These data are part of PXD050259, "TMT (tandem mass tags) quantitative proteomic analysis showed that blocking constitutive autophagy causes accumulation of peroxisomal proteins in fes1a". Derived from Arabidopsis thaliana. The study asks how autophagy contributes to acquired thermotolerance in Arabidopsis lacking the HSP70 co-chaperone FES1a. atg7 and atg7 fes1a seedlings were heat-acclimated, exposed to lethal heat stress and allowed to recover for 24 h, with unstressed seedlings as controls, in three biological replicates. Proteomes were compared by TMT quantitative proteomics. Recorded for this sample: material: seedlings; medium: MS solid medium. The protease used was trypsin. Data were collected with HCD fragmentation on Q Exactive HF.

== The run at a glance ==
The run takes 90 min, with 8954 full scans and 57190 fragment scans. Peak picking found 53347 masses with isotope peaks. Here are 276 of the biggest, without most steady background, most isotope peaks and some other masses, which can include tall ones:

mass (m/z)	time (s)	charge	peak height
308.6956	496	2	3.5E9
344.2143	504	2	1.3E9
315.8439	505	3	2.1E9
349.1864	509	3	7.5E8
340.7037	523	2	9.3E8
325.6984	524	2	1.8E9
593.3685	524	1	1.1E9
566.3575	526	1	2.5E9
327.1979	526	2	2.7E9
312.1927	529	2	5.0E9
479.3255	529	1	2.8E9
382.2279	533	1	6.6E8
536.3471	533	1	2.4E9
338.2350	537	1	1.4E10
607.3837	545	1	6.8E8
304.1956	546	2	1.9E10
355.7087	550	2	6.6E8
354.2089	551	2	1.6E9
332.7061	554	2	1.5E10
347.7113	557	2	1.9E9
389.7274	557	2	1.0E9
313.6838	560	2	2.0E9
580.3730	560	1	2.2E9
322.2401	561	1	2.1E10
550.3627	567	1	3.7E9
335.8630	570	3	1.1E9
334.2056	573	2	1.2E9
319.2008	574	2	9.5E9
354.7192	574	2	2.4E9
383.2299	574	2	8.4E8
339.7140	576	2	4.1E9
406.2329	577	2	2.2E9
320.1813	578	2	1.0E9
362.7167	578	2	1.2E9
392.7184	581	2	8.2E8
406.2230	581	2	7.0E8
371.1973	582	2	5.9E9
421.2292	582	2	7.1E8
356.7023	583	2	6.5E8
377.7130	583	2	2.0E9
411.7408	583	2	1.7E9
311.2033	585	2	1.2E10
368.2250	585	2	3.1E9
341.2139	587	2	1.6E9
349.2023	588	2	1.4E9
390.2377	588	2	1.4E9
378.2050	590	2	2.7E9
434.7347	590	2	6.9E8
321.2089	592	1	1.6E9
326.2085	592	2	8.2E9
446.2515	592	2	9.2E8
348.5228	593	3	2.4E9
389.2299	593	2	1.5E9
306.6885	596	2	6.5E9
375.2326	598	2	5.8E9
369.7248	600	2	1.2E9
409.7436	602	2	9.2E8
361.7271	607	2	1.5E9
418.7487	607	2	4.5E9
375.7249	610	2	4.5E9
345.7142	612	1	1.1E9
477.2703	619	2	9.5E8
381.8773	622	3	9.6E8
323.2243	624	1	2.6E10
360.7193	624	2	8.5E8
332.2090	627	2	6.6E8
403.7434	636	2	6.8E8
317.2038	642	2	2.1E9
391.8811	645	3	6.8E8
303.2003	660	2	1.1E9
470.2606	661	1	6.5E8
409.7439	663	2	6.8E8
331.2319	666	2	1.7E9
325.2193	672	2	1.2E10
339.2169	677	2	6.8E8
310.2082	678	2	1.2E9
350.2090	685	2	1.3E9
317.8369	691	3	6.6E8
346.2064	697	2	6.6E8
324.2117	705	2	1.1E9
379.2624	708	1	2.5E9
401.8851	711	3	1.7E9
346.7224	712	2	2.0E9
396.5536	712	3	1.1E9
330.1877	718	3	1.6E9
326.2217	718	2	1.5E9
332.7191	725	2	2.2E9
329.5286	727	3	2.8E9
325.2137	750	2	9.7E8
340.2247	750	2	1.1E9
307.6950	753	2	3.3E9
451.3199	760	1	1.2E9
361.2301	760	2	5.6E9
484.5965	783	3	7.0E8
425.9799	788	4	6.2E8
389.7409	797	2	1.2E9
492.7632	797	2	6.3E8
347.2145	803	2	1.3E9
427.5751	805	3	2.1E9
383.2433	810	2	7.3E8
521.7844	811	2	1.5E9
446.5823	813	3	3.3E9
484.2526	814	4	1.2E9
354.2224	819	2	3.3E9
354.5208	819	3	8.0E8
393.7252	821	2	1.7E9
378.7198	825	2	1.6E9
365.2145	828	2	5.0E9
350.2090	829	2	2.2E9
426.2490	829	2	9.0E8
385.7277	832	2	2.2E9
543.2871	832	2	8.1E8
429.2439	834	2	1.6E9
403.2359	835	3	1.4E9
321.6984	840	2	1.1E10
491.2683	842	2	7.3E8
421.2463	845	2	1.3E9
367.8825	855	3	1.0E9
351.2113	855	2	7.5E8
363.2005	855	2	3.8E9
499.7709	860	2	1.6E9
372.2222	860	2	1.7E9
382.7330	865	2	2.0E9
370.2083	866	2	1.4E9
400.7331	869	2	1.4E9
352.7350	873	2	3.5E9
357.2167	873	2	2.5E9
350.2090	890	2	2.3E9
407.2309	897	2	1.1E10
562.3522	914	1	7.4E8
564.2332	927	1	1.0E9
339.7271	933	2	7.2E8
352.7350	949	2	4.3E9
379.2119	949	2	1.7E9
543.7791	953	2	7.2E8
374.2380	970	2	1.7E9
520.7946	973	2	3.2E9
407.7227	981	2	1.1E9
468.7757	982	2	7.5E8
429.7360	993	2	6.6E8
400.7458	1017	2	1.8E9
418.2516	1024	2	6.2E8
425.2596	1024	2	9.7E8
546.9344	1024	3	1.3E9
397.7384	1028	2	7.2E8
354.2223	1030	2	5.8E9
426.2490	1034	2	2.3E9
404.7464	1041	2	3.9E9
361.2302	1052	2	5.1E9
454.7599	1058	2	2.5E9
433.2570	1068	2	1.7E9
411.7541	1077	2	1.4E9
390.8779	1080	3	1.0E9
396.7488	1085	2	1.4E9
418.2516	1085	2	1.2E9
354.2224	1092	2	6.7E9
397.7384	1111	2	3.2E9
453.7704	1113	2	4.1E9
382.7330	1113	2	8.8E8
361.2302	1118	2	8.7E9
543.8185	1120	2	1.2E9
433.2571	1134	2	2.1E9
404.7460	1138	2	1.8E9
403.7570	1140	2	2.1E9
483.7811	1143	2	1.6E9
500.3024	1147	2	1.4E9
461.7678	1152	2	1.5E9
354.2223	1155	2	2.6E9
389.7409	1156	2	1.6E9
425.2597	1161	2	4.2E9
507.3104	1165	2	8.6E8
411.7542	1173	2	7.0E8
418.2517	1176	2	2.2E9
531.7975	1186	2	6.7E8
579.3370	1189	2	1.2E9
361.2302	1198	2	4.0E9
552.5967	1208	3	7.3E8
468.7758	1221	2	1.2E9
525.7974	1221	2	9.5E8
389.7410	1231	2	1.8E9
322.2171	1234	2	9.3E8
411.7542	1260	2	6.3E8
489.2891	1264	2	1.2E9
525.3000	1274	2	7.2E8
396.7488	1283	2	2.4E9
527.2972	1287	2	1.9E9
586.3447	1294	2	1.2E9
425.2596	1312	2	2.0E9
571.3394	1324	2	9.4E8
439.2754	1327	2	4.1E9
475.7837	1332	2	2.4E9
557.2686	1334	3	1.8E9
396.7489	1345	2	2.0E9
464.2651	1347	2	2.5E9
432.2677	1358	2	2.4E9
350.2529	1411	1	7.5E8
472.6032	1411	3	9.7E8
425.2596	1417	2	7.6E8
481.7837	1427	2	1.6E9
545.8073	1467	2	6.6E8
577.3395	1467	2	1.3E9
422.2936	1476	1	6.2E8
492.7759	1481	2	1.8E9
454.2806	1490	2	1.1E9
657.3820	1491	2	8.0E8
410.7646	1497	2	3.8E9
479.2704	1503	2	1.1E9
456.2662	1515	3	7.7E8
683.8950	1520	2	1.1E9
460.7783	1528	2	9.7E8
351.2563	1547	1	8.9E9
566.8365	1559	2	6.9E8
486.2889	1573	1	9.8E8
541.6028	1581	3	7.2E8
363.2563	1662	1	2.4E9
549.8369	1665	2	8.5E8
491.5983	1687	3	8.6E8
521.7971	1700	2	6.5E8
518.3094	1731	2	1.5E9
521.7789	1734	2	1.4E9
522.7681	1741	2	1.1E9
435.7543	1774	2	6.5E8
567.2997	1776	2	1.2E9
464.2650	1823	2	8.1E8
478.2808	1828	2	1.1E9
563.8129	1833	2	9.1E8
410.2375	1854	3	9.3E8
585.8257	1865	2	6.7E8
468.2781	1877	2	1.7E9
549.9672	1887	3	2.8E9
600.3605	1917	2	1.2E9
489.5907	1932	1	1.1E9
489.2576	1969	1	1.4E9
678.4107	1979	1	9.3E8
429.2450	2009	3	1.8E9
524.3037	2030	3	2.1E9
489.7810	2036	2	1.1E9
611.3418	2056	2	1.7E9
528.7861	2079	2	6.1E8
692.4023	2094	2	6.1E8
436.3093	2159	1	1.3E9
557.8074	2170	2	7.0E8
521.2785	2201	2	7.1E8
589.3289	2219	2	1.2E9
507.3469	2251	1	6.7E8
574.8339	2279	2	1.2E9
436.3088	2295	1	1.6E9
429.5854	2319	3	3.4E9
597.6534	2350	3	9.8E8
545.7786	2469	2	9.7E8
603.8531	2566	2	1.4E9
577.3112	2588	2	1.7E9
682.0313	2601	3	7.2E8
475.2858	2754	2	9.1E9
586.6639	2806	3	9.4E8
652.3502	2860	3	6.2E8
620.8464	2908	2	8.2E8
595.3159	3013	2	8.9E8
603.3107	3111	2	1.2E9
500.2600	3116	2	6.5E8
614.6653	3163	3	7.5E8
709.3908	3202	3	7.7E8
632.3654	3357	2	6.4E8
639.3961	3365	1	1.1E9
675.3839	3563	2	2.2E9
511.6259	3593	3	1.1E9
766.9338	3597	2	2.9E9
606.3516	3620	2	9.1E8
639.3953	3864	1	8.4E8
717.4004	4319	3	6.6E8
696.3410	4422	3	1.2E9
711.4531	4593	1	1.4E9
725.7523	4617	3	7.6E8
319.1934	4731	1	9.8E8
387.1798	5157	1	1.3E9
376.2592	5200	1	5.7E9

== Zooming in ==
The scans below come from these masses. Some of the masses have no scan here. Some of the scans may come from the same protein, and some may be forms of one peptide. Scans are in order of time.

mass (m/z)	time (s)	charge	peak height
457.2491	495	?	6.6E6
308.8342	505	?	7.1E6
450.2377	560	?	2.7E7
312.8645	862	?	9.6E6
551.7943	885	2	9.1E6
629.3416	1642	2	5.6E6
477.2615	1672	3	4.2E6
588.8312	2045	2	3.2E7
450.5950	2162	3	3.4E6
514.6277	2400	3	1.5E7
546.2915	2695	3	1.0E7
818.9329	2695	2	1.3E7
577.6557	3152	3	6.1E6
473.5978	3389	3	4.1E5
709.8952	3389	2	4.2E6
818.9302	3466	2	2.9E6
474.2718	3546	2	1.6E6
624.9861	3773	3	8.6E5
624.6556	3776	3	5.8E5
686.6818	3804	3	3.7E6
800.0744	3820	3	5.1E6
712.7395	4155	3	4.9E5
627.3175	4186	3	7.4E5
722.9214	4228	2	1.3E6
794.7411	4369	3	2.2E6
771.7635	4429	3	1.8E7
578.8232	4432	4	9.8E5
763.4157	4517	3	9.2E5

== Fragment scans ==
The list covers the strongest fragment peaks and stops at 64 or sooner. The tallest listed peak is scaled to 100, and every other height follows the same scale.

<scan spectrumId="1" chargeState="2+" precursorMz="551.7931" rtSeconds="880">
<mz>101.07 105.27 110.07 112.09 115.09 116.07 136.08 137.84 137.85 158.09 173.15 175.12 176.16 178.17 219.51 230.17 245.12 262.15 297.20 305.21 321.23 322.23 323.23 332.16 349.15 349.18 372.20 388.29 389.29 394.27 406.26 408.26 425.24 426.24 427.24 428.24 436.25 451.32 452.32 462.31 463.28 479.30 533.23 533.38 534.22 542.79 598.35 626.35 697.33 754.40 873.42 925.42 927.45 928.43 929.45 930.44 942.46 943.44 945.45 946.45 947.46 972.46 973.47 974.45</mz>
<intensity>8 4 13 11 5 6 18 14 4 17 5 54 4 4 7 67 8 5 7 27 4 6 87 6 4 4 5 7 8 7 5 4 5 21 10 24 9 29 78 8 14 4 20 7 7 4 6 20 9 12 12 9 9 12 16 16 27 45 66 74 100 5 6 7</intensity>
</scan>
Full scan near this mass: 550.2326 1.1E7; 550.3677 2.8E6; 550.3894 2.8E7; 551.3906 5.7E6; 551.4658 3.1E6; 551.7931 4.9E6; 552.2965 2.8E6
Sequence: [TMTpro]-TGYQSSR
Reliability: 99%
Other candidates: n/a
Peak assignments: {"175.12": "y1", "262.15": "y2", "349.18": "y3", "697.33": "y6", "406.26": "b1", "463.28": "b2", "626.35": "b3", "754.40": "b4", "158.09": "y1-NH3", "245.12": "y2-NH3", "332.16": "y3-NH3", "598.35": "a3", "542.79": "precursor-H2O 2+", "101.07": "imm(Q)", "112.09": "imm(R-NH3)", "136.08": "imm(Y)", "305.21": "tag ion"}

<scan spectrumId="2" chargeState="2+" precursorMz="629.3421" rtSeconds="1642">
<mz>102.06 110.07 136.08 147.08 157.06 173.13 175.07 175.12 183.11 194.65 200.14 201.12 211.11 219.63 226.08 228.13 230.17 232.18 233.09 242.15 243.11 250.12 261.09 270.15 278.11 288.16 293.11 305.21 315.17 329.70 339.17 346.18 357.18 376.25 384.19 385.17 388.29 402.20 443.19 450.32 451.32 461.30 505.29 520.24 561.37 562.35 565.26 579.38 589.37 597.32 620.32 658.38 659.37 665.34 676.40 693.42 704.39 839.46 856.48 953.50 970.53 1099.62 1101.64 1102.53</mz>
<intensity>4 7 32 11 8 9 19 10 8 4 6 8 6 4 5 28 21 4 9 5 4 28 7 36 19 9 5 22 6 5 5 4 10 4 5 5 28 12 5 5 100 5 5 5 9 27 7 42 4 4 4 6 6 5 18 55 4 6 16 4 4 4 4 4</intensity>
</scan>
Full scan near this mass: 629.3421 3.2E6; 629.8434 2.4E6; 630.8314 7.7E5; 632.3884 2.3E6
Sequence: SSLNYNQK[TMTpro]
Reliability: 99%
Other candidates: n/a
Peak assignments: {"451.32": "y1", "579.38": "y2", "693.42": "y3", "856.48": "y4", "970.53": "y5", "175.07": "b2", "288.16": "b3", "402.20": "b4", "565.26": "b5", "561.37": "y2-H2O", "562.35": "y2-NH3", "676.40": "y3-NH3", "839.46": "y4-NH3", "953.50": "y5-NH3", "157.06": "b2-H2O", "270.15": "b3-H2O", "384.19": "b4-H2O", "385.17": "b4-NH3", "147.08": "a2", "173.13": "SL-CO internal", "183.11": "SL-H2O internal", "200.14": "LN-CO internal", "201.12": "SL internal", "228.13": "LN internal", "243.11": "NQ internal", "250.12": "NY-CO internal", "278.11": "NY internal", "315.17": "SLN internal", "136.08": "imm(Y)", "305.21": "tag ion"}

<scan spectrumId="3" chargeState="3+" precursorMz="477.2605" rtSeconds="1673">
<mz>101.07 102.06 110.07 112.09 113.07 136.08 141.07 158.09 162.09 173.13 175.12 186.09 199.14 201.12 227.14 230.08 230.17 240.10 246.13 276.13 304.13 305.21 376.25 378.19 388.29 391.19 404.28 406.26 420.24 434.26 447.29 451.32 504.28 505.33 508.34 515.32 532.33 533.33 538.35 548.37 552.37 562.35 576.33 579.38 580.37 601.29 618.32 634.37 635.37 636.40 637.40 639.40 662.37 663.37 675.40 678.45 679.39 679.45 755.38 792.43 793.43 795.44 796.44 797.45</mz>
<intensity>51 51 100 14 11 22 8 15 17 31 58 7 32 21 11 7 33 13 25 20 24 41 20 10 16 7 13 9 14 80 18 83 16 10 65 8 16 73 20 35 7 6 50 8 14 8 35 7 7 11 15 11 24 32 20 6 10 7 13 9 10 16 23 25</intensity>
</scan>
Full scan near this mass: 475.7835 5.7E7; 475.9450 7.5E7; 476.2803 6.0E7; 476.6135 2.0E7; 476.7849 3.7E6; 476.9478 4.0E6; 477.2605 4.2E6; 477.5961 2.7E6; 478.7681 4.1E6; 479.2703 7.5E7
Sequence: [TMTpro]-AAEVHNLSER
Reliability: 99%
Other candidates: n/a
Peak assignments: {"175.12": "y1", "391.19": "y3", "504.28": "y4", "618.32": "y5", "755.38": "y6", "378.19": "y6 2+", "376.25": "b1", "447.29": "b2", "576.33": "b3", "675.40": "b4", "158.09": "y1-NH3", "601.29": "y5-NH3", "102.06": "imm(E)", "110.07": "imm(H)", "112.09": "imm(R-NH3)", "305.21": "tag ion"}

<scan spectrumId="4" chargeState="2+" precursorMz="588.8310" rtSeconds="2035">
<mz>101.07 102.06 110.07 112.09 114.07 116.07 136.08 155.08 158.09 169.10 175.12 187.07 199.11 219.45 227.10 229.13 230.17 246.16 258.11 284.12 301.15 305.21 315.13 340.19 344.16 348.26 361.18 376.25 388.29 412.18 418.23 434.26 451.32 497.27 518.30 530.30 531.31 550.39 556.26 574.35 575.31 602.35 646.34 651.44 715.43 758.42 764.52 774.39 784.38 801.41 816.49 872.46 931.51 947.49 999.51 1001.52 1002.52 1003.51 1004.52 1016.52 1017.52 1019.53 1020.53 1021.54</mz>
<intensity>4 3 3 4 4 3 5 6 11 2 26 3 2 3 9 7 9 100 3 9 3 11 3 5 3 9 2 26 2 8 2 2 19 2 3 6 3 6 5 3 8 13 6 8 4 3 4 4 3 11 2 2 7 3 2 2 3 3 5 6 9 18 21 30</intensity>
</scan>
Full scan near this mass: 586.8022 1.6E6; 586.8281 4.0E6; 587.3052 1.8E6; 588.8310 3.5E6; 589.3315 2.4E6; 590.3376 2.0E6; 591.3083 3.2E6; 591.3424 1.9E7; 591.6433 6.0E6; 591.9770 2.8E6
Sequence: [TMTpro]-APEITDAR
Reliability: 99%
Other candidates: n/a
Peak assignments: {"175.12": "y1", "246.16": "y2", "361.18": "y3", "575.31": "y5", "801.41": "y7", "376.25": "b1", "602.35": "b3", "715.43": "b4", "931.51": "b6", "158.09": "y1-NH3", "229.13": "y2-NH3", "344.16": "y3-NH3", "784.38": "y7-NH3", "348.26": "a1", "574.35": "a3", "187.07": "DA internal", "199.11": "PE-CO internal", "227.10": "PE internal", "340.19": "PEI internal", "556.26": "PEITD internal", "102.06": "imm(E)", "112.09": "imm(R-NH3)", "305.21": "tag ion"}

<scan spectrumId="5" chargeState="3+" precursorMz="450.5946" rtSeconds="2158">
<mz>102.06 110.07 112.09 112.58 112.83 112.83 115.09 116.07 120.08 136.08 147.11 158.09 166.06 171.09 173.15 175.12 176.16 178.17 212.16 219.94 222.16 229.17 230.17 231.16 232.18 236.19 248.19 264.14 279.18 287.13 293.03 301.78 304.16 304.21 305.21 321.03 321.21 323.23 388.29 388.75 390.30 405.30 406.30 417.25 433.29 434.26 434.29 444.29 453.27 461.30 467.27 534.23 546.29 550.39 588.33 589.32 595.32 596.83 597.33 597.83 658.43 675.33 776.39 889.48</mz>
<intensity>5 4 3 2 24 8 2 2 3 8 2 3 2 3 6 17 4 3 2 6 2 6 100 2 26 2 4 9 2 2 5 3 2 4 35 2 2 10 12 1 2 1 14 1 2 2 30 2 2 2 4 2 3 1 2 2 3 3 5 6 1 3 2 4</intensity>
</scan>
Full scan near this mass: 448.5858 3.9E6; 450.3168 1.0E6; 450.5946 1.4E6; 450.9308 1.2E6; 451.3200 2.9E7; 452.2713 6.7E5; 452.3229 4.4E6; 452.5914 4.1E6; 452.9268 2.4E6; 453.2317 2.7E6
Sequence: [TMTpro]-RLTEEIER
Reliability: 90%
Other candidates: n/a
Peak assignments: {"175.12": "y1", "304.16": "y2", "417.25": "y3", "546.29": "y4", "675.33": "y5", "776.39": "y6", "889.48": "y7", "231.16": "b1 2+", "467.27": "b5 2+", "588.33": "b7 2+", "158.09": "y1-NH3", "287.13": "y2-NH3", "658.43": "b3-NH3", "102.06": "imm(E)", "112.09": "imm(R-NH3)", "305.21": "tag ion"}

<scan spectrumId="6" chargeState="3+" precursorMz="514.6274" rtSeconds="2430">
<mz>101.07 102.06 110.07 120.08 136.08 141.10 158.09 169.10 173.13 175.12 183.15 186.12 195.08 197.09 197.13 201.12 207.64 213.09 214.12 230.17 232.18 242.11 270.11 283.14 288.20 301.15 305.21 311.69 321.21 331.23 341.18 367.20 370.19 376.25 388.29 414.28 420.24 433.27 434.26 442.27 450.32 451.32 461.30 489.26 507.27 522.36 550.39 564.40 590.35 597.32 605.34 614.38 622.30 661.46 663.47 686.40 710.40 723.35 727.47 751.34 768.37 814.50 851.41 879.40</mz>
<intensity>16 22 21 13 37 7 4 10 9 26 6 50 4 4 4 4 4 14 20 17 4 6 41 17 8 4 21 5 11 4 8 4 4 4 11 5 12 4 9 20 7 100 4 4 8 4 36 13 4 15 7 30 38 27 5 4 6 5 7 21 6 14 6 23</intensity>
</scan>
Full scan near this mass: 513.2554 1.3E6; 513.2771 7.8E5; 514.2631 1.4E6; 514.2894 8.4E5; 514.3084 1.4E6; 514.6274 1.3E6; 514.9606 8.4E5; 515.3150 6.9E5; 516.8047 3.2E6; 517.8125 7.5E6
Sequence: [TMTpro]-DSDEQIVK[TMTpro]
Reliability: 95%
Other candidates: n/a
Peak assignments: {"451.32": "y1", "550.39": "y2", "663.47": "y3", "420.24": "b1", "507.27": "b2", "622.30": "b3", "751.34": "b4", "879.40": "b5", "489.26": "b2-H2O", "723.35": "a4", "851.41": "a5", "101.07": "imm(Q)", "102.06": "imm(E)", "305.21": "tag ion"}

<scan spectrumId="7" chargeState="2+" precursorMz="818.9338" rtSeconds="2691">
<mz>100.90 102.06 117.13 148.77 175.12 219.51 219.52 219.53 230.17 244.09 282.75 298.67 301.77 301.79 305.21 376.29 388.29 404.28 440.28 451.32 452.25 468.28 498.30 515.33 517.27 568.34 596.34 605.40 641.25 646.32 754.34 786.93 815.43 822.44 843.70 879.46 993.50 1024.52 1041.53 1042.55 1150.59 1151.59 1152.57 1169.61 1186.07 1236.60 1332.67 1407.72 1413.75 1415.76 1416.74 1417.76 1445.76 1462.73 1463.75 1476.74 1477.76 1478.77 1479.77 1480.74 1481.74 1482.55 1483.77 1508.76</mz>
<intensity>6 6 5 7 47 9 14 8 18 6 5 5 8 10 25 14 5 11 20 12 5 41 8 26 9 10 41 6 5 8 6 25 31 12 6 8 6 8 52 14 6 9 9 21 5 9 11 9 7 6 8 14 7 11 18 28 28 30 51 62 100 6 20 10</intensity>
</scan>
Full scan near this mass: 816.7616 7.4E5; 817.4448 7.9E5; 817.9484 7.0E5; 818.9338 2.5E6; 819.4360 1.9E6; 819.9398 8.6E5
Sequence: [TMTpro]-YQPEGNENIIR
Reliability: 99%
Other candidates: n/a
Peak assignments: {"175.12": "y1", "515.33": "y4", "815.43": "y7", "1041.53": "y9", "1169.61": "y10", "468.28": "b1", "596.34": "b2", "822.44": "b4", "879.46": "b5", "993.50": "b6", "1236.60": "b8", "1462.73": "b10", "498.30": "y4-NH3", "1024.52": "y9-NH3", "1151.59": "y10-H2O", "1152.57": "y10-NH3", "440.28": "a1", "568.34": "a2", "641.25": "PEGNEN internal", "102.06": "imm(E)", "305.21": "tag ion", "1463.75": "b10 isotope"}

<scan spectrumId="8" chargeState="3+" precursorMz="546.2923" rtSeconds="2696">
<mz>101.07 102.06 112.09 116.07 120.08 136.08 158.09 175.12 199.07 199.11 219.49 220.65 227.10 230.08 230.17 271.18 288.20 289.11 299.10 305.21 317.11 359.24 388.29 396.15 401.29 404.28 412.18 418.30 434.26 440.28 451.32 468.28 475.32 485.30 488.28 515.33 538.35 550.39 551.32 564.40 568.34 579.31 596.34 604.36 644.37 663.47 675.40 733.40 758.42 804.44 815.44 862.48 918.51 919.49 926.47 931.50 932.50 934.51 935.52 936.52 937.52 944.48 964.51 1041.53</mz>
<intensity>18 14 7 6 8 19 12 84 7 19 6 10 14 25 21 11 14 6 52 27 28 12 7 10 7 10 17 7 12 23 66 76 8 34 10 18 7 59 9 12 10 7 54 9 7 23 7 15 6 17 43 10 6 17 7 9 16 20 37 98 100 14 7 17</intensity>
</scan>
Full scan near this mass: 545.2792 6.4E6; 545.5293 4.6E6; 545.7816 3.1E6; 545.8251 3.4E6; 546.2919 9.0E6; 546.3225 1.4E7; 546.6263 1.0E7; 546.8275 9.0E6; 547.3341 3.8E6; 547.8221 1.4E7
Same neutral mass as scan 7, at another charge and at about the same time. The peaks in common include that scan's b1, b2, y1, y4, y7 and y9.
Sequence: [TMTpro]-YQPEGNENIIR
Reliability: 99%
Other candidates: n/a
Peak assignments: {"175.12": "y1", "288.20": "y2", "401.29": "y3", "515.33": "y4", "644.37": "y5", "758.42": "y6", "815.44": "y7", "944.48": "y8", "1041.53": "y9", "468.28": "b1", "596.34": "b2", "158.09": "y1-NH3", "271.18": "y2-NH3", "926.47": "y8-H2O", "579.31": "b2-NH3", "440.28": "a1", "568.34": "a2", "412.18": "QPEG internal", "101.07": "imm(Q)", "102.06": "imm(E)", "112.09": "imm(R-NH3)", "136.08": "imm(Y)", "305.21": "tag ion"}

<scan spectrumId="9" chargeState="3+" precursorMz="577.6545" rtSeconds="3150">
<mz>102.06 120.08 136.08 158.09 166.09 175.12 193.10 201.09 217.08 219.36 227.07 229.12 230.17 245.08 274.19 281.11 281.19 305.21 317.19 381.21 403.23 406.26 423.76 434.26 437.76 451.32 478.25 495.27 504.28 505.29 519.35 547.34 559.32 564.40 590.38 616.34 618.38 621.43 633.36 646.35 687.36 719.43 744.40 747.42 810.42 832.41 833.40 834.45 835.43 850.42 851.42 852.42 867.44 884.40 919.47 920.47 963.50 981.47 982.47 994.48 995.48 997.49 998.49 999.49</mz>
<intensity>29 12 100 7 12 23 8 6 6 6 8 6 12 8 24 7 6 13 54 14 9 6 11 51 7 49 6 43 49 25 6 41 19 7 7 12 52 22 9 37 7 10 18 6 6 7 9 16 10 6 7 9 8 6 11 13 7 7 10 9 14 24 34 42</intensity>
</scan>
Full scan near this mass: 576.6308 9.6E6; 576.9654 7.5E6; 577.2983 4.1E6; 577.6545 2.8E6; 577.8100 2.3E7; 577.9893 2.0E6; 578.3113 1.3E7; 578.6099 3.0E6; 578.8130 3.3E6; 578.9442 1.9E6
Sequence: [TMTpro]-EALTDEM[Oxidation]GLK[TMTpro]
Reliability: 99%
Other candidates: n/a
Peak assignments: {"451.32": "y1", "564.40": "y2", "621.43": "y3", "434.26": "b1", "505.29": "b2", "618.38": "b3", "719.43": "b4", "834.45": "b5", "963.50": "b6", "406.26": "a1", "590.38": "a3", "102.06": "imm(E)", "305.21": "tag ion"}
Apparently also in the isolation window: [TMTpro]-ELAEDGYSGVEVR (3+, m/z 576.63): y1 175.12, y2 274.19, y3 403.23, b2 547.34, y5 559.32, y6 646.35, b4 747.42, b6 919.47, y9 981.47

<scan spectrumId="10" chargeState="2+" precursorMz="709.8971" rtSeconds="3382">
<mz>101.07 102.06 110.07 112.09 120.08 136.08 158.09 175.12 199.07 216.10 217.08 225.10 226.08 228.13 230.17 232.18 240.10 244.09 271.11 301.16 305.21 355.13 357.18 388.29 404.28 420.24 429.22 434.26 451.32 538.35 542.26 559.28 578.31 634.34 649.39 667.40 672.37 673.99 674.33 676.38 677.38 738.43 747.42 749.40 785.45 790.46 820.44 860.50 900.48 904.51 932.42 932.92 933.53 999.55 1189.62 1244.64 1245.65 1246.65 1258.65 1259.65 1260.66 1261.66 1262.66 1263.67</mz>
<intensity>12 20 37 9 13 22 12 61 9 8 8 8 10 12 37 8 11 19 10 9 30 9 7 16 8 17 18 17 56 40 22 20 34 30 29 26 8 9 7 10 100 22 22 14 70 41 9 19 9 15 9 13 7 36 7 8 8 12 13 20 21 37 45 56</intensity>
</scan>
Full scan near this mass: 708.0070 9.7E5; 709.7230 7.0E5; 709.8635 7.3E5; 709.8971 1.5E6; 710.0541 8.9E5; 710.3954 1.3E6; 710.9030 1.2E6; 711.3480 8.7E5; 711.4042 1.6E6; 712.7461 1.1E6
Sequence: [TMTpro]-DVDLLPASER
Reliability: 99%
Other candidates: n/a
Peak assignments: {"175.12": "y1", "559.28": "y5", "672.37": "y6", "785.45": "y7", "900.48": "y8", "999.55": "y9", "420.24": "b1", "634.34": "b3", "747.42": "b4", "860.50": "b5", "158.09": "y1-NH3", "542.26": "y5-NH3", "102.06": "imm(E)", "112.09": "imm(R-NH3)", "305.21": "tag ion"}

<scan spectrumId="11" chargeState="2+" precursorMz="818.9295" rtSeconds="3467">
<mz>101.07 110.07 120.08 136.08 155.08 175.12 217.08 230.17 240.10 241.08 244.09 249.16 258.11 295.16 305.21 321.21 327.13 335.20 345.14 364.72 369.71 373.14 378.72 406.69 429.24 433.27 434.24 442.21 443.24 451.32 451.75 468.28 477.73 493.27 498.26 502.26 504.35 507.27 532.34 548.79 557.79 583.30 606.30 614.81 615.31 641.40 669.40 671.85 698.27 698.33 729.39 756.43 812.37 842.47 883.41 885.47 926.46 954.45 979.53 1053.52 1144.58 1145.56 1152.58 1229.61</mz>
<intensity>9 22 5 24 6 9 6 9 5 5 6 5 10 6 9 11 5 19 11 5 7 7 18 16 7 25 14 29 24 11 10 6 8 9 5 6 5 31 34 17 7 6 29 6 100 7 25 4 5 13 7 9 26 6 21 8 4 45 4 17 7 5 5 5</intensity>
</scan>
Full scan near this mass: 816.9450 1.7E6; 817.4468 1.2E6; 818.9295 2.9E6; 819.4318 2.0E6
Sequence: [TMTpro]-QVHSEQTDLYL
Reliability: 95%
Other candidates: n/a
Peak assignments: {"295.16": "y2", "433.27": "b1", "532.34": "b2", "669.40": "b3", "756.43": "b4", "885.47": "b5", "443.24": "b5 2+", "507.27": "b6 2+", "557.79": "b7 2+", "1229.61": "b8", "615.31": "b8 2+", "671.85": "b9 2+", "434.24": "b5-H2O 2+", "498.26": "b6-H2O 2+", "548.79": "b7-H2O 2+", "504.35": "a2", "641.40": "a3", "217.08": "SE internal", "240.10": "EQ-H2O internal", "258.11": "EQ internal", "327.13": "SEQ-H2O internal", "345.14": "SEQ internal", "101.07": "imm(Q)", "110.07": "imm(H)", "136.08": "imm(Y)", "305.21": "tag ion"}

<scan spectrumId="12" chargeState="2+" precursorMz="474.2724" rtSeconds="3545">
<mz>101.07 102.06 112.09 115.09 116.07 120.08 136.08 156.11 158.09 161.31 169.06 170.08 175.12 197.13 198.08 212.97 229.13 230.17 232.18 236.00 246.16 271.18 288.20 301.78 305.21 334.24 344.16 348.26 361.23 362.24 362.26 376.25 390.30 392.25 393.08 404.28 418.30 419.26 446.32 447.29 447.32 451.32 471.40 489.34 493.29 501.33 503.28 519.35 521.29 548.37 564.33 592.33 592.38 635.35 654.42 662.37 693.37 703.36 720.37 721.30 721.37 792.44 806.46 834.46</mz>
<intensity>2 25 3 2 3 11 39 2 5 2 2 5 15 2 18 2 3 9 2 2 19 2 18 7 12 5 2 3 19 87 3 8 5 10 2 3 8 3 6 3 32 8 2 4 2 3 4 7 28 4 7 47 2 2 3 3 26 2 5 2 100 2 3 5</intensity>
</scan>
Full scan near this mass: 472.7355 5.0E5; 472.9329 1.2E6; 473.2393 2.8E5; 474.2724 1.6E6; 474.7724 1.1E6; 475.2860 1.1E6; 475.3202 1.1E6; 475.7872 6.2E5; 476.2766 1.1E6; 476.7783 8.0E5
Sequence: unidentified

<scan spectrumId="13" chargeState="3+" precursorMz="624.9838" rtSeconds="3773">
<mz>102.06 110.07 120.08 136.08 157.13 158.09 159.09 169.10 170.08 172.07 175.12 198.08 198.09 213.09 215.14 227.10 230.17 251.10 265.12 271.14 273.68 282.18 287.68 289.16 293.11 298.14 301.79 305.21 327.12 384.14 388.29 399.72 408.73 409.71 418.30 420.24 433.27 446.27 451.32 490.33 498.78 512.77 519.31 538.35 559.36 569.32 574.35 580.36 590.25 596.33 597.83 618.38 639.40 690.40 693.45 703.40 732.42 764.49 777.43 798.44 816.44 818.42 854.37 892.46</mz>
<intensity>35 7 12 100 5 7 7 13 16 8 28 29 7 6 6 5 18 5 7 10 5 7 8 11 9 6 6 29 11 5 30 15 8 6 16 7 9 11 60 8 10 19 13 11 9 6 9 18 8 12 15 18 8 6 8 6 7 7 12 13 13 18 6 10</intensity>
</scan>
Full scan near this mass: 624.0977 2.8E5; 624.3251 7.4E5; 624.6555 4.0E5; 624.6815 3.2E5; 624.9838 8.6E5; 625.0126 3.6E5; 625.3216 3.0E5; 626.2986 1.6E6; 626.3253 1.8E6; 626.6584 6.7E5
Sequence: [TMTpro]-QYVTEEDVNMAIR as its M+1 isotope
Reliability: 30%
Other candidates: none of these (70%)
Peak assignments: {"175.12": "y1", "703.40": "y6", "818.42": "y7", "409.71": "y7 2+", "433.27": "b1", "596.33": "b2", "158.09": "y1-NH3", "102.06": "imm(E)", "136.08": "imm(Y)", "305.21": "tag ion"}

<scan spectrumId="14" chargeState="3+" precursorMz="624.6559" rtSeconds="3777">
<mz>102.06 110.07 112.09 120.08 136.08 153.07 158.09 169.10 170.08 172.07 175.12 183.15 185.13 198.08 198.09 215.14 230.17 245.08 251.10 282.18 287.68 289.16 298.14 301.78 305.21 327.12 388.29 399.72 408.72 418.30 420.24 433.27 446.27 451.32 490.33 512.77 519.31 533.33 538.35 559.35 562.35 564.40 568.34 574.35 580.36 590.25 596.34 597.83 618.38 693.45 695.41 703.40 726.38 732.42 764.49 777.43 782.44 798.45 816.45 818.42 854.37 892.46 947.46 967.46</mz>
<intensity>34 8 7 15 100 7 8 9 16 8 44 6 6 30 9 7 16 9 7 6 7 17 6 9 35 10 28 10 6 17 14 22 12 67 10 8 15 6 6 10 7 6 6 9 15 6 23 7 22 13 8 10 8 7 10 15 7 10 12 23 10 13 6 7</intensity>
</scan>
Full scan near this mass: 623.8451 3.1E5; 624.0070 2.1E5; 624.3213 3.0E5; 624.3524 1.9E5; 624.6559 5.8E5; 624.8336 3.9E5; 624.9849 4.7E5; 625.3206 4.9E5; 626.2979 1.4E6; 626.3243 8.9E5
Sequence: [TMTpro]-QYVTEEDVNMAIR
Reliability: 95%
Other candidates: n/a
Peak assignments: {"175.12": "y1", "703.40": "y6", "818.42": "y7", "947.46": "y8", "433.27": "b1", "596.34": "b2", "695.41": "b3", "158.09": "y1-NH3", "568.34": "a2", "102.06": "imm(E)", "112.09": "imm(R-NH3)", "136.08": "imm(Y)", "305.21": "tag ion"}

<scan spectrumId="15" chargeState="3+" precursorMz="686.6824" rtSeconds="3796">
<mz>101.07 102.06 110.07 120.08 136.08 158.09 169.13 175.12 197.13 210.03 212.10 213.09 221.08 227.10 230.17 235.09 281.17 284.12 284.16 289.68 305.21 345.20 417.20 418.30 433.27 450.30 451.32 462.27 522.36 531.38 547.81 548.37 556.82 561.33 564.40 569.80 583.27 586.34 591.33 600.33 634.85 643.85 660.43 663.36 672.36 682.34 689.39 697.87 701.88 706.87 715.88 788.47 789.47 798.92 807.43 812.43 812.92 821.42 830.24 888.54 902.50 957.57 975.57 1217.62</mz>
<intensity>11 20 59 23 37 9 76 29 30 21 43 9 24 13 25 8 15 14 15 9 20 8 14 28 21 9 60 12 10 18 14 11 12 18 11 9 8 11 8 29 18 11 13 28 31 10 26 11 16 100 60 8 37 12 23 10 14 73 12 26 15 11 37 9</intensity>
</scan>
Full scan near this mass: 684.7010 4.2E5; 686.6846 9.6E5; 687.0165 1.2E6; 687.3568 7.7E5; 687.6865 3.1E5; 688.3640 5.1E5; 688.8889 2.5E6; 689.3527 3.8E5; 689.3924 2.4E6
Sequence: [TMTpro]-LIEEVSHSSGSPNPVSD
Reliability: 99%
Other candidates: n/a
Peak assignments: {"221.08": "y2", "417.20": "y4", "418.30": "b1", "531.38": "b2", "660.43": "b3", "789.47": "b4", "888.54": "b5", "975.57": "b6", "556.82": "b7 2+", "600.33": "b8 2+", "643.85": "b9 2+", "672.36": "b10 2+", "715.88": "b11 2+", "821.42": "b13 2+", "547.81": "b7-H2O 2+", "591.33": "b8-H2O 2+", "634.85": "b9-H2O 2+", "663.36": "b10-H2O 2+", "706.87": "b11-H2O 2+", "812.92": "b13-NH3 2+", "169.13": "PV-CO internal", "197.13": "PV internal", "212.10": "PN internal", "284.16": "PVS internal", "102.06": "imm(E)", "110.07": "imm(H)", "305.21": "tag ion"}

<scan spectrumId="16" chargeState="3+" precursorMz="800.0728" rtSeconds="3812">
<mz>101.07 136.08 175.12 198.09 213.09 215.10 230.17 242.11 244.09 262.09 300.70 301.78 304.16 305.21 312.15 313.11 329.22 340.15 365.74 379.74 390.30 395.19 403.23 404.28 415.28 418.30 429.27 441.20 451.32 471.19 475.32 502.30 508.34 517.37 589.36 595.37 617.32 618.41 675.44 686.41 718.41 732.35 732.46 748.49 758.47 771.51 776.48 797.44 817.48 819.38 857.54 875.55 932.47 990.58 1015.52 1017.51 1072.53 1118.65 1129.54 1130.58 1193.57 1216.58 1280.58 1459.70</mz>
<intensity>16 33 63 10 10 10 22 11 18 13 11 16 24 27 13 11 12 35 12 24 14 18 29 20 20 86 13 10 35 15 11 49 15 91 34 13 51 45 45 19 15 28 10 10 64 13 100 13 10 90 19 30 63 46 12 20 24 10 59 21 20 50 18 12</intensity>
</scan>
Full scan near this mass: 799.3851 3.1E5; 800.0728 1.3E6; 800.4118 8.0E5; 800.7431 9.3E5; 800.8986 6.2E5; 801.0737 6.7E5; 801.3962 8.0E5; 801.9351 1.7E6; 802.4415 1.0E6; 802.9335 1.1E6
Sequence: [TMTpro]-LVTGTVDQSGGM[Oxidation]LSDDVVER
Reliability: 99%
Other candidates: n/a
Peak assignments: {"175.12": "y1", "304.16": "y2", "403.23": "y3", "502.30": "y4", "617.32": "y5", "732.35": "y6", "819.38": "y7", "932.47": "y8", "1280.58": "y12", "418.30": "b1", "517.37": "b2", "618.41": "b3", "675.44": "b4", "776.48": "b5", "875.55": "b6", "990.58": "b7", "1072.53": "y10-CH4SO", "1129.54": "y11-CH4SO", "1216.58": "y12-CH4SO", "758.47": "b5-H2O", "857.54": "b6-H2O", "390.30": "a1", "748.49": "a5", "215.10": "VD internal", "244.09": "DQ internal", "262.09": "GGM[Oxidation] internal", "101.07": "imm(Q)", "305.21": "tag ion"}

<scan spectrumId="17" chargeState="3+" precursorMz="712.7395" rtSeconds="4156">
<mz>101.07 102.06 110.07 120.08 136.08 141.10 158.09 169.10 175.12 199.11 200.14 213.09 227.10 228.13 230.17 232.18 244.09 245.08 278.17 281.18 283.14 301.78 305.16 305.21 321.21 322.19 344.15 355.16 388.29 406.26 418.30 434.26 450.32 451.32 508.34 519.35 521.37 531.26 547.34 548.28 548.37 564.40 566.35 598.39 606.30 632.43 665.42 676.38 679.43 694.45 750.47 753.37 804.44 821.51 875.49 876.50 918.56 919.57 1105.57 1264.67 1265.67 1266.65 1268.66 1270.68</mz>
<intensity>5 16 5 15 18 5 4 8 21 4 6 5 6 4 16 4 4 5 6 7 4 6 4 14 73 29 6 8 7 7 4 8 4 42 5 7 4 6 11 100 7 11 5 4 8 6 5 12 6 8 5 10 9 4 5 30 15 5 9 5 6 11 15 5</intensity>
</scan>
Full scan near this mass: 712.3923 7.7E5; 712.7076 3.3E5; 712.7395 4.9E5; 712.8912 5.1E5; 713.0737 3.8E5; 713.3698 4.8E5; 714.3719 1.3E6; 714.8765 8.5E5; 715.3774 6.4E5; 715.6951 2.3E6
Sequence: [TMTpro]-EIEQATEIPAADLK[TMTpro]
Reliability: 99%
Other candidates: n/a
Peak assignments: {"451.32": "y1", "564.40": "y2", "679.43": "y3", "750.47": "y4", "821.51": "y5", "918.56": "y6", "434.26": "b1", "547.34": "b2", "676.38": "b3", "804.44": "b4", "1105.57": "b7", "406.26": "a1", "519.35": "a2", "355.16": "PAAD internal", "101.07": "imm(Q)", "102.06": "imm(E)", "305.21": "tag ion"}

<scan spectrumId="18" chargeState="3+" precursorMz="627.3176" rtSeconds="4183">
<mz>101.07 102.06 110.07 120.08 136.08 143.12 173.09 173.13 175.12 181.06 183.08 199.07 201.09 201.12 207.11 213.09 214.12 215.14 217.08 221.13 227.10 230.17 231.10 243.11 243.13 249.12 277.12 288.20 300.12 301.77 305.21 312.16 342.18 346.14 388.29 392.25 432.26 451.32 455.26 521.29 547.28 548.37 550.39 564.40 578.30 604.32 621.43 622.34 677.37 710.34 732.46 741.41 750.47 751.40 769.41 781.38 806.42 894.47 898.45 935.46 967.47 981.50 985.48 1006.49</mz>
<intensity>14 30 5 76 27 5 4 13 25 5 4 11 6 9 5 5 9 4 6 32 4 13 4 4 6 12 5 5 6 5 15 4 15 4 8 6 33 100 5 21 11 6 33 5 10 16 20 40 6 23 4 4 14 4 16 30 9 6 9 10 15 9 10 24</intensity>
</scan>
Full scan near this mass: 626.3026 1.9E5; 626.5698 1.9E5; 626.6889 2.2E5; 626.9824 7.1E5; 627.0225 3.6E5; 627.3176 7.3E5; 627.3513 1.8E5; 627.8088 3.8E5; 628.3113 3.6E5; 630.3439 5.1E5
Sequence: [TMTpro]-SETFESLAYDGTVR as its M+1 isotope
Reliability: 99%
Other candidates: n/a
Peak assignments: {"175.12": "y1", "432.26": "y4", "547.28": "y5", "710.34": "y6", "781.38": "y7", "894.47": "y8", "981.50": "y9", "392.25": "b1", "521.29": "b2", "622.34": "b3", "769.41": "b4", "898.45": "b5", "985.48": "b6", "604.32": "b3-H2O", "751.40": "b4-H2O", "967.47": "b6-H2O", "741.41": "a4", "173.13": "SL-CO internal", "199.07": "ES-H2O internal", "201.12": "SL internal", "213.09": "ET-H2O internal", "217.08": "ES internal", "221.13": "TF-CO internal", "231.10": "ET internal", "249.12": "TF internal", "277.12": "FE internal", "102.06": "imm(E)", "120.08": "imm(F)", "136.08": "imm(Y)", "305.21": "tag ion"}

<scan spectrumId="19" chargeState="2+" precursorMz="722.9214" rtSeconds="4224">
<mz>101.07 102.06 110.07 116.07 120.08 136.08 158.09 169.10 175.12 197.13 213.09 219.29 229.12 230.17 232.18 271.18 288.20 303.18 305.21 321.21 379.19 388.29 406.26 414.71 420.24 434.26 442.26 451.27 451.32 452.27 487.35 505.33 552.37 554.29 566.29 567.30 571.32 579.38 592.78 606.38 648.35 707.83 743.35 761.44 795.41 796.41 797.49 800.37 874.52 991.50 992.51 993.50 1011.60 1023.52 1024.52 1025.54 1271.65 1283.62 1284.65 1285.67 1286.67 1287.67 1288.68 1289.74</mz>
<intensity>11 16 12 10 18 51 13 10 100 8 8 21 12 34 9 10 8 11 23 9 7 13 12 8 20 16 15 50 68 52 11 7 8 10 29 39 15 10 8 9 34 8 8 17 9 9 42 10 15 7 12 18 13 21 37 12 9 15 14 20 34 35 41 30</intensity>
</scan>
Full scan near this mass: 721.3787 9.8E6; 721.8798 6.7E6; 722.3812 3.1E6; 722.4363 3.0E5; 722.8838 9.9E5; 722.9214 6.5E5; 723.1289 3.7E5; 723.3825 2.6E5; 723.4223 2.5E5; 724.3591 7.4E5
Sequence: [TMTpro]-EVDLLPAVER
Reliability: 99%
Other candidates: n/a
Peak assignments: {"175.12": "y1", "571.32": "y5", "797.49": "y7", "434.26": "b1", "648.35": "b3", "761.44": "b4", "874.52": "b5", "158.09": "y1-NH3", "554.29": "y5-NH3", "406.26": "a1", "505.33": "a2", "102.06": "imm(E)", "305.21": "tag ion"}

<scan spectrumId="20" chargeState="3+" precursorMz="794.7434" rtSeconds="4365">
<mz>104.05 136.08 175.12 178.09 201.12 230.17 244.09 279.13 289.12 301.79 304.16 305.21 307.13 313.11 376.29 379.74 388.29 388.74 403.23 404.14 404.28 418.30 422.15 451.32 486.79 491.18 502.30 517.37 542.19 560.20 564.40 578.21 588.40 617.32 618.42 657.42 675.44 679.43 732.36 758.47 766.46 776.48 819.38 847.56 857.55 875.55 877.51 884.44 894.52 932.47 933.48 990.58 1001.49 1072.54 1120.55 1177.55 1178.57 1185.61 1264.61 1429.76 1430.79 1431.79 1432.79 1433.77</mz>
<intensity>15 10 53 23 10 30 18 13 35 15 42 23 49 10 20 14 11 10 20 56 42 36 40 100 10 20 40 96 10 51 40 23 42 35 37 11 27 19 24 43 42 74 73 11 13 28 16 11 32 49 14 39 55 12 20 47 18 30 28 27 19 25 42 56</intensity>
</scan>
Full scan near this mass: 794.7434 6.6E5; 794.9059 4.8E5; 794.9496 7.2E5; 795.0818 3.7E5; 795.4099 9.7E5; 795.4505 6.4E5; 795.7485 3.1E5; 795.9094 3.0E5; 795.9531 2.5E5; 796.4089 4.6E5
Against scan 16, the neutral mass is about 15.99 Da lighter. Shared peaks include that scan's y1, y2, y3, y4, y5, y6, y7 and y8.
Sequence: [TMTpro]-LVTGTVDQSGGMLSDDVVER
Reliability: 99%
Other candidates: n/a
Peak assignments: {"175.12": "y1", "304.16": "y2", "403.23": "y3", "502.30": "y4", "617.32": "y5", "732.36": "y6", "819.38": "y7", "932.47": "y8", "1177.55": "y11", "418.30": "b1", "517.37": "b2", "618.42": "b3", "675.44": "b4", "776.48": "b5", "875.55": "b6", "990.58": "b7", "657.42": "b4-H2O", "758.47": "b5-H2O", "857.55": "b6-H2O", "847.56": "a6", "201.12": "VT internal", "244.09": "DQ internal", "104.05": "imm(M)", "305.21": "tag ion"}

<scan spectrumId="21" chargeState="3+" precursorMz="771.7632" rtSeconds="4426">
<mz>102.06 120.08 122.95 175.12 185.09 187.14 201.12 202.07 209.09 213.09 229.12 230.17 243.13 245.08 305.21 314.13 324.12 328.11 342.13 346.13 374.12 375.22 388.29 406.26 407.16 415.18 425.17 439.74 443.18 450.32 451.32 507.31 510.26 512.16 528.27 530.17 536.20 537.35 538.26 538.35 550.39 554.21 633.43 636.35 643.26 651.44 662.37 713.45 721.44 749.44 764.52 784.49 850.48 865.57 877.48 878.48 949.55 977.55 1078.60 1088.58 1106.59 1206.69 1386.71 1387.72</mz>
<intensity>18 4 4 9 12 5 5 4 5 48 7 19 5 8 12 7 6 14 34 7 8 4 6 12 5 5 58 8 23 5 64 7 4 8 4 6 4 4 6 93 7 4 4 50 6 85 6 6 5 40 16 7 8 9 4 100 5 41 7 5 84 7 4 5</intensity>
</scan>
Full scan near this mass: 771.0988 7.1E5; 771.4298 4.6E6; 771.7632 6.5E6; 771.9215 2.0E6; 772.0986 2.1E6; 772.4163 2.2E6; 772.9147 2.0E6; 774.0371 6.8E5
Sequence: [TMTpro]-TTELEVEPDETILSK[TMTpro] as its M+1 isotope
Reliability: 99%
Other candidates: n/a
Peak assignments: {"451.32": "y1", "538.35": "y2", "651.44": "y3", "764.52": "y4", "865.57": "y5", "1206.69": "y8", "406.26": "b1", "507.31": "b2", "636.35": "b3", "749.44": "b4", "878.48": "b5", "977.55": "b6", "1106.59": "b7", "633.43": "y3-H2O", "1088.58": "b7-H2O", "721.44": "a4", "850.48": "a5", "949.55": "a6", "1078.60": "a7", "185.09": "PD-CO internal", "201.12": "LS internal", "213.09": "PD internal", "229.12": "EV internal", "243.13": "EL internal", "245.08": "DE internal", "324.12": "EPD-H2O internal", "328.11": "DET-H2O internal", "342.13": "EPD internal", "346.13": "DET internal", "443.18": "PDET internal", "102.06": "imm(E)", "305.21": "tag ion"}

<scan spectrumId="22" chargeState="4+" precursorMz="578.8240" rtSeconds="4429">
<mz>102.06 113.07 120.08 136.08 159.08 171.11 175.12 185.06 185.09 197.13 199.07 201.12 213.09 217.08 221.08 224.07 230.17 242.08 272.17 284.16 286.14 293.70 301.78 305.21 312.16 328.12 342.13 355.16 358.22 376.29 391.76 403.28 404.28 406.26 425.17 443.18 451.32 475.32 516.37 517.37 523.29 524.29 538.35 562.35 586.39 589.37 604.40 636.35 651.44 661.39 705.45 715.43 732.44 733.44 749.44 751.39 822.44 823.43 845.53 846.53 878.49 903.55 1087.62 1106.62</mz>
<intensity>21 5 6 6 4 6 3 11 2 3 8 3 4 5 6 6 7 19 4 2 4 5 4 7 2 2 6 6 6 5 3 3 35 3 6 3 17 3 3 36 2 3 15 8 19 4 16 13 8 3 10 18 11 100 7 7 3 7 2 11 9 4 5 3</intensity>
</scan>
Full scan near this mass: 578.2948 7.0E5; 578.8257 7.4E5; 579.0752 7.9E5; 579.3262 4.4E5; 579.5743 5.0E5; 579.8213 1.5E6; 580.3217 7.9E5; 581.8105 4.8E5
Sequence: [TMTpro]-TTELEVEPDETILSK[TMTpro]
Reliability: 90%
Other candidates: n/a
Peak assignments: {"451.32": "y1", "538.35": "y2", "651.44": "y3", "406.26": "b1", "636.35": "b3", "749.44": "b4", "102.06": "imm(E)", "305.21": "tag ion"}

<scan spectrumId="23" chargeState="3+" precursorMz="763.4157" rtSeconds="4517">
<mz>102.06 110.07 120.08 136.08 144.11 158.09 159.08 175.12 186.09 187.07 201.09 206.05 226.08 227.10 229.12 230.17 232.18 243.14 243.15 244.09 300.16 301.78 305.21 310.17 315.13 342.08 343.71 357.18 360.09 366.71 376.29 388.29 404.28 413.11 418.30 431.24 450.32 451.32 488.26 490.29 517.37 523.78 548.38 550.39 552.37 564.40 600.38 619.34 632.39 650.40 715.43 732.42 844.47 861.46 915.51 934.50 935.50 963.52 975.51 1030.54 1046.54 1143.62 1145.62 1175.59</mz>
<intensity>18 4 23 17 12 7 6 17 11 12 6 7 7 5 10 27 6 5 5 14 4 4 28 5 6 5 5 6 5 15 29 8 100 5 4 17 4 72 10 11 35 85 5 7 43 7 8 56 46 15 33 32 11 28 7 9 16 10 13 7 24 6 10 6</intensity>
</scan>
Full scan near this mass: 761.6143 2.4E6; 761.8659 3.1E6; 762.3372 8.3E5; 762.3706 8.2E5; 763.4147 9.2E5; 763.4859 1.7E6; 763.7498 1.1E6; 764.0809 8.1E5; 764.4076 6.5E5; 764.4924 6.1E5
Sequence: [TMTpro]-GQELENAVLDAEYTK[TMTpro]
Reliability: 99%
Other candidates: n/a
Peak assignments: {"451.32": "y1", "552.37": "y2", "715.43": "y3", "844.47": "y4", "915.51": "y5", "1030.54": "y6", "1143.62": "y7", "490.29": "b2", "619.34": "b3", "732.42": "b4", "861.46": "b5", "975.51": "b6", "1046.54": "b7", "1145.62": "b8", "300.16": "LDA internal", "315.13": "ENA internal", "357.18": "LEN internal", "102.06": "imm(E)", "136.08": "imm(Y)", "305.21": "tag ion"}

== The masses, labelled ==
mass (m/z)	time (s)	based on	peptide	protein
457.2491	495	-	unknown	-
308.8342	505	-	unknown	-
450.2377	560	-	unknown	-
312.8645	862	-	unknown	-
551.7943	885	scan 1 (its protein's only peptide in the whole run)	[TMTpro]-TGYQSSR	Cytosolic IMP-GMP specific 5-nucleotidase, putative (Q8RWN4) (rests on one peptide)
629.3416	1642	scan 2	SSLNYNQK[TMTpro]	F1C9.29
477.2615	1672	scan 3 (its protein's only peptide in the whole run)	[TMTpro]-AAEVHNLSER	PIF4 (or a close relative) (rests on one peptide)
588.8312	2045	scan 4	[TMTpro]-APEITDAR	At3g02880
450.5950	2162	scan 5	[TMTpro]-RLTEEIER	CUL3A
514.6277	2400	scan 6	[TMTpro]-DSDEQIVK[TMTpro]	TOZ
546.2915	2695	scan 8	[TMTpro]-YQPEGNENIIR	At3g02880
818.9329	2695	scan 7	[TMTpro]-YQPEGNENIIR	At3g02880
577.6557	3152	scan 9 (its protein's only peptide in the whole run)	[TMTpro]-EALTDEM[Oxidation]GLK[TMTpro]	ARL8B (rests on one peptide)
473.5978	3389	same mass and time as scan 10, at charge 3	[TMTpro]-DVDLLPASER	a variant or close relative of F1C9.29
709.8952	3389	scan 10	[TMTpro]-DVDLLPASER	a variant or close relative of F1C9.29
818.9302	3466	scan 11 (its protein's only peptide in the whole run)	[TMTpro]-QVHSEQTDLYL	Uncharacterized protein (A0A178V1T8) (rests on one peptide)
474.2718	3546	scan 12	unknown	-
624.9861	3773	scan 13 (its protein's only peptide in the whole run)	[TMTpro]-QYVTEEDVNMAIR as its M+1 isotope (only a guess)	MCM2, if the peptide is right (rests on one peptide)
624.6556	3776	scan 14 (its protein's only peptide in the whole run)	[TMTpro]-QYVTEEDVNMAIR	MCM2 (rests on one peptide)
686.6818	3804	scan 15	[TMTpro]-LIEEVSHSSGSPNPVSD	At3g02880
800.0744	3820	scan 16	[TMTpro]-LVTGTVDQSGGM[Oxidation]LSDDVVER	FDC1
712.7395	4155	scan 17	[TMTpro]-EIEQATEIPAADLK[TMTpro]	CUL3A
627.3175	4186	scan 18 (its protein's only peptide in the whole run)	[TMTpro]-SETFESLAYDGTVR as its M+1 isotope	Cytosolic IMP-GMP specific 5-nucleotidase, putative (Q8RWN4) (rests on one peptide)
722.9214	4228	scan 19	[TMTpro]-EVDLLPAVER	F1C9.29
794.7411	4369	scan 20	[TMTpro]-LVTGTVDQSGGMLSDDVVER	FDC1
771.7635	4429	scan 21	[TMTpro]-TTELEVEPDETILSK[TMTpro] as its M+1 isotope	FDC1
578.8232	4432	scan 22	[TMTpro]-TTELEVEPDETILSK[TMTpro]	FDC1
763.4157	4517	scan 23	[TMTpro]-GQELENAVLDAEYTK[TMTpro]	TOZ

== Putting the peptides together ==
- Scans 1 and 18: 2 peptides of Cytosolic IMP-GMP specific 5-nucleotidase, putative (At1g75210, Q8RWN4). These scans cover residues 176-189 and 592-598 of its 642 residues.
- Scans 2, 10 and 19: 3 peptides of F1C9.29 protein (F1C9.29, Q9S7R2) or of its close relatives.
- Scans 4, 7, 8 and 15: 3 peptides of Probable inactive receptor kinase At3g02880 (At3g02880, Q9M8T0). These scans cover residues 509-516, 576-586 and 611-627 of its 627 residues.
- Scans 5 and 17: 2 peptides of Cullin-3A (CUL3A, Q9ZVH4). These scans cover residues 231-238 and 581-594 of its 732 residues.
- Scans 6 and 23: 2 peptides of Protein TORMOZ EMBRYO DEFECTIVE (TOZ, Q9LFE2). These scans cover residues 674-688 and 714-721 of its 876 residues.
- Scans 16, 20, 21 and 22: 2 peptides of Ferredoxin C 1, chloroplastic (FDC1, O23344). These scans cover residues 63-77 and 101-120 of its 154 residues.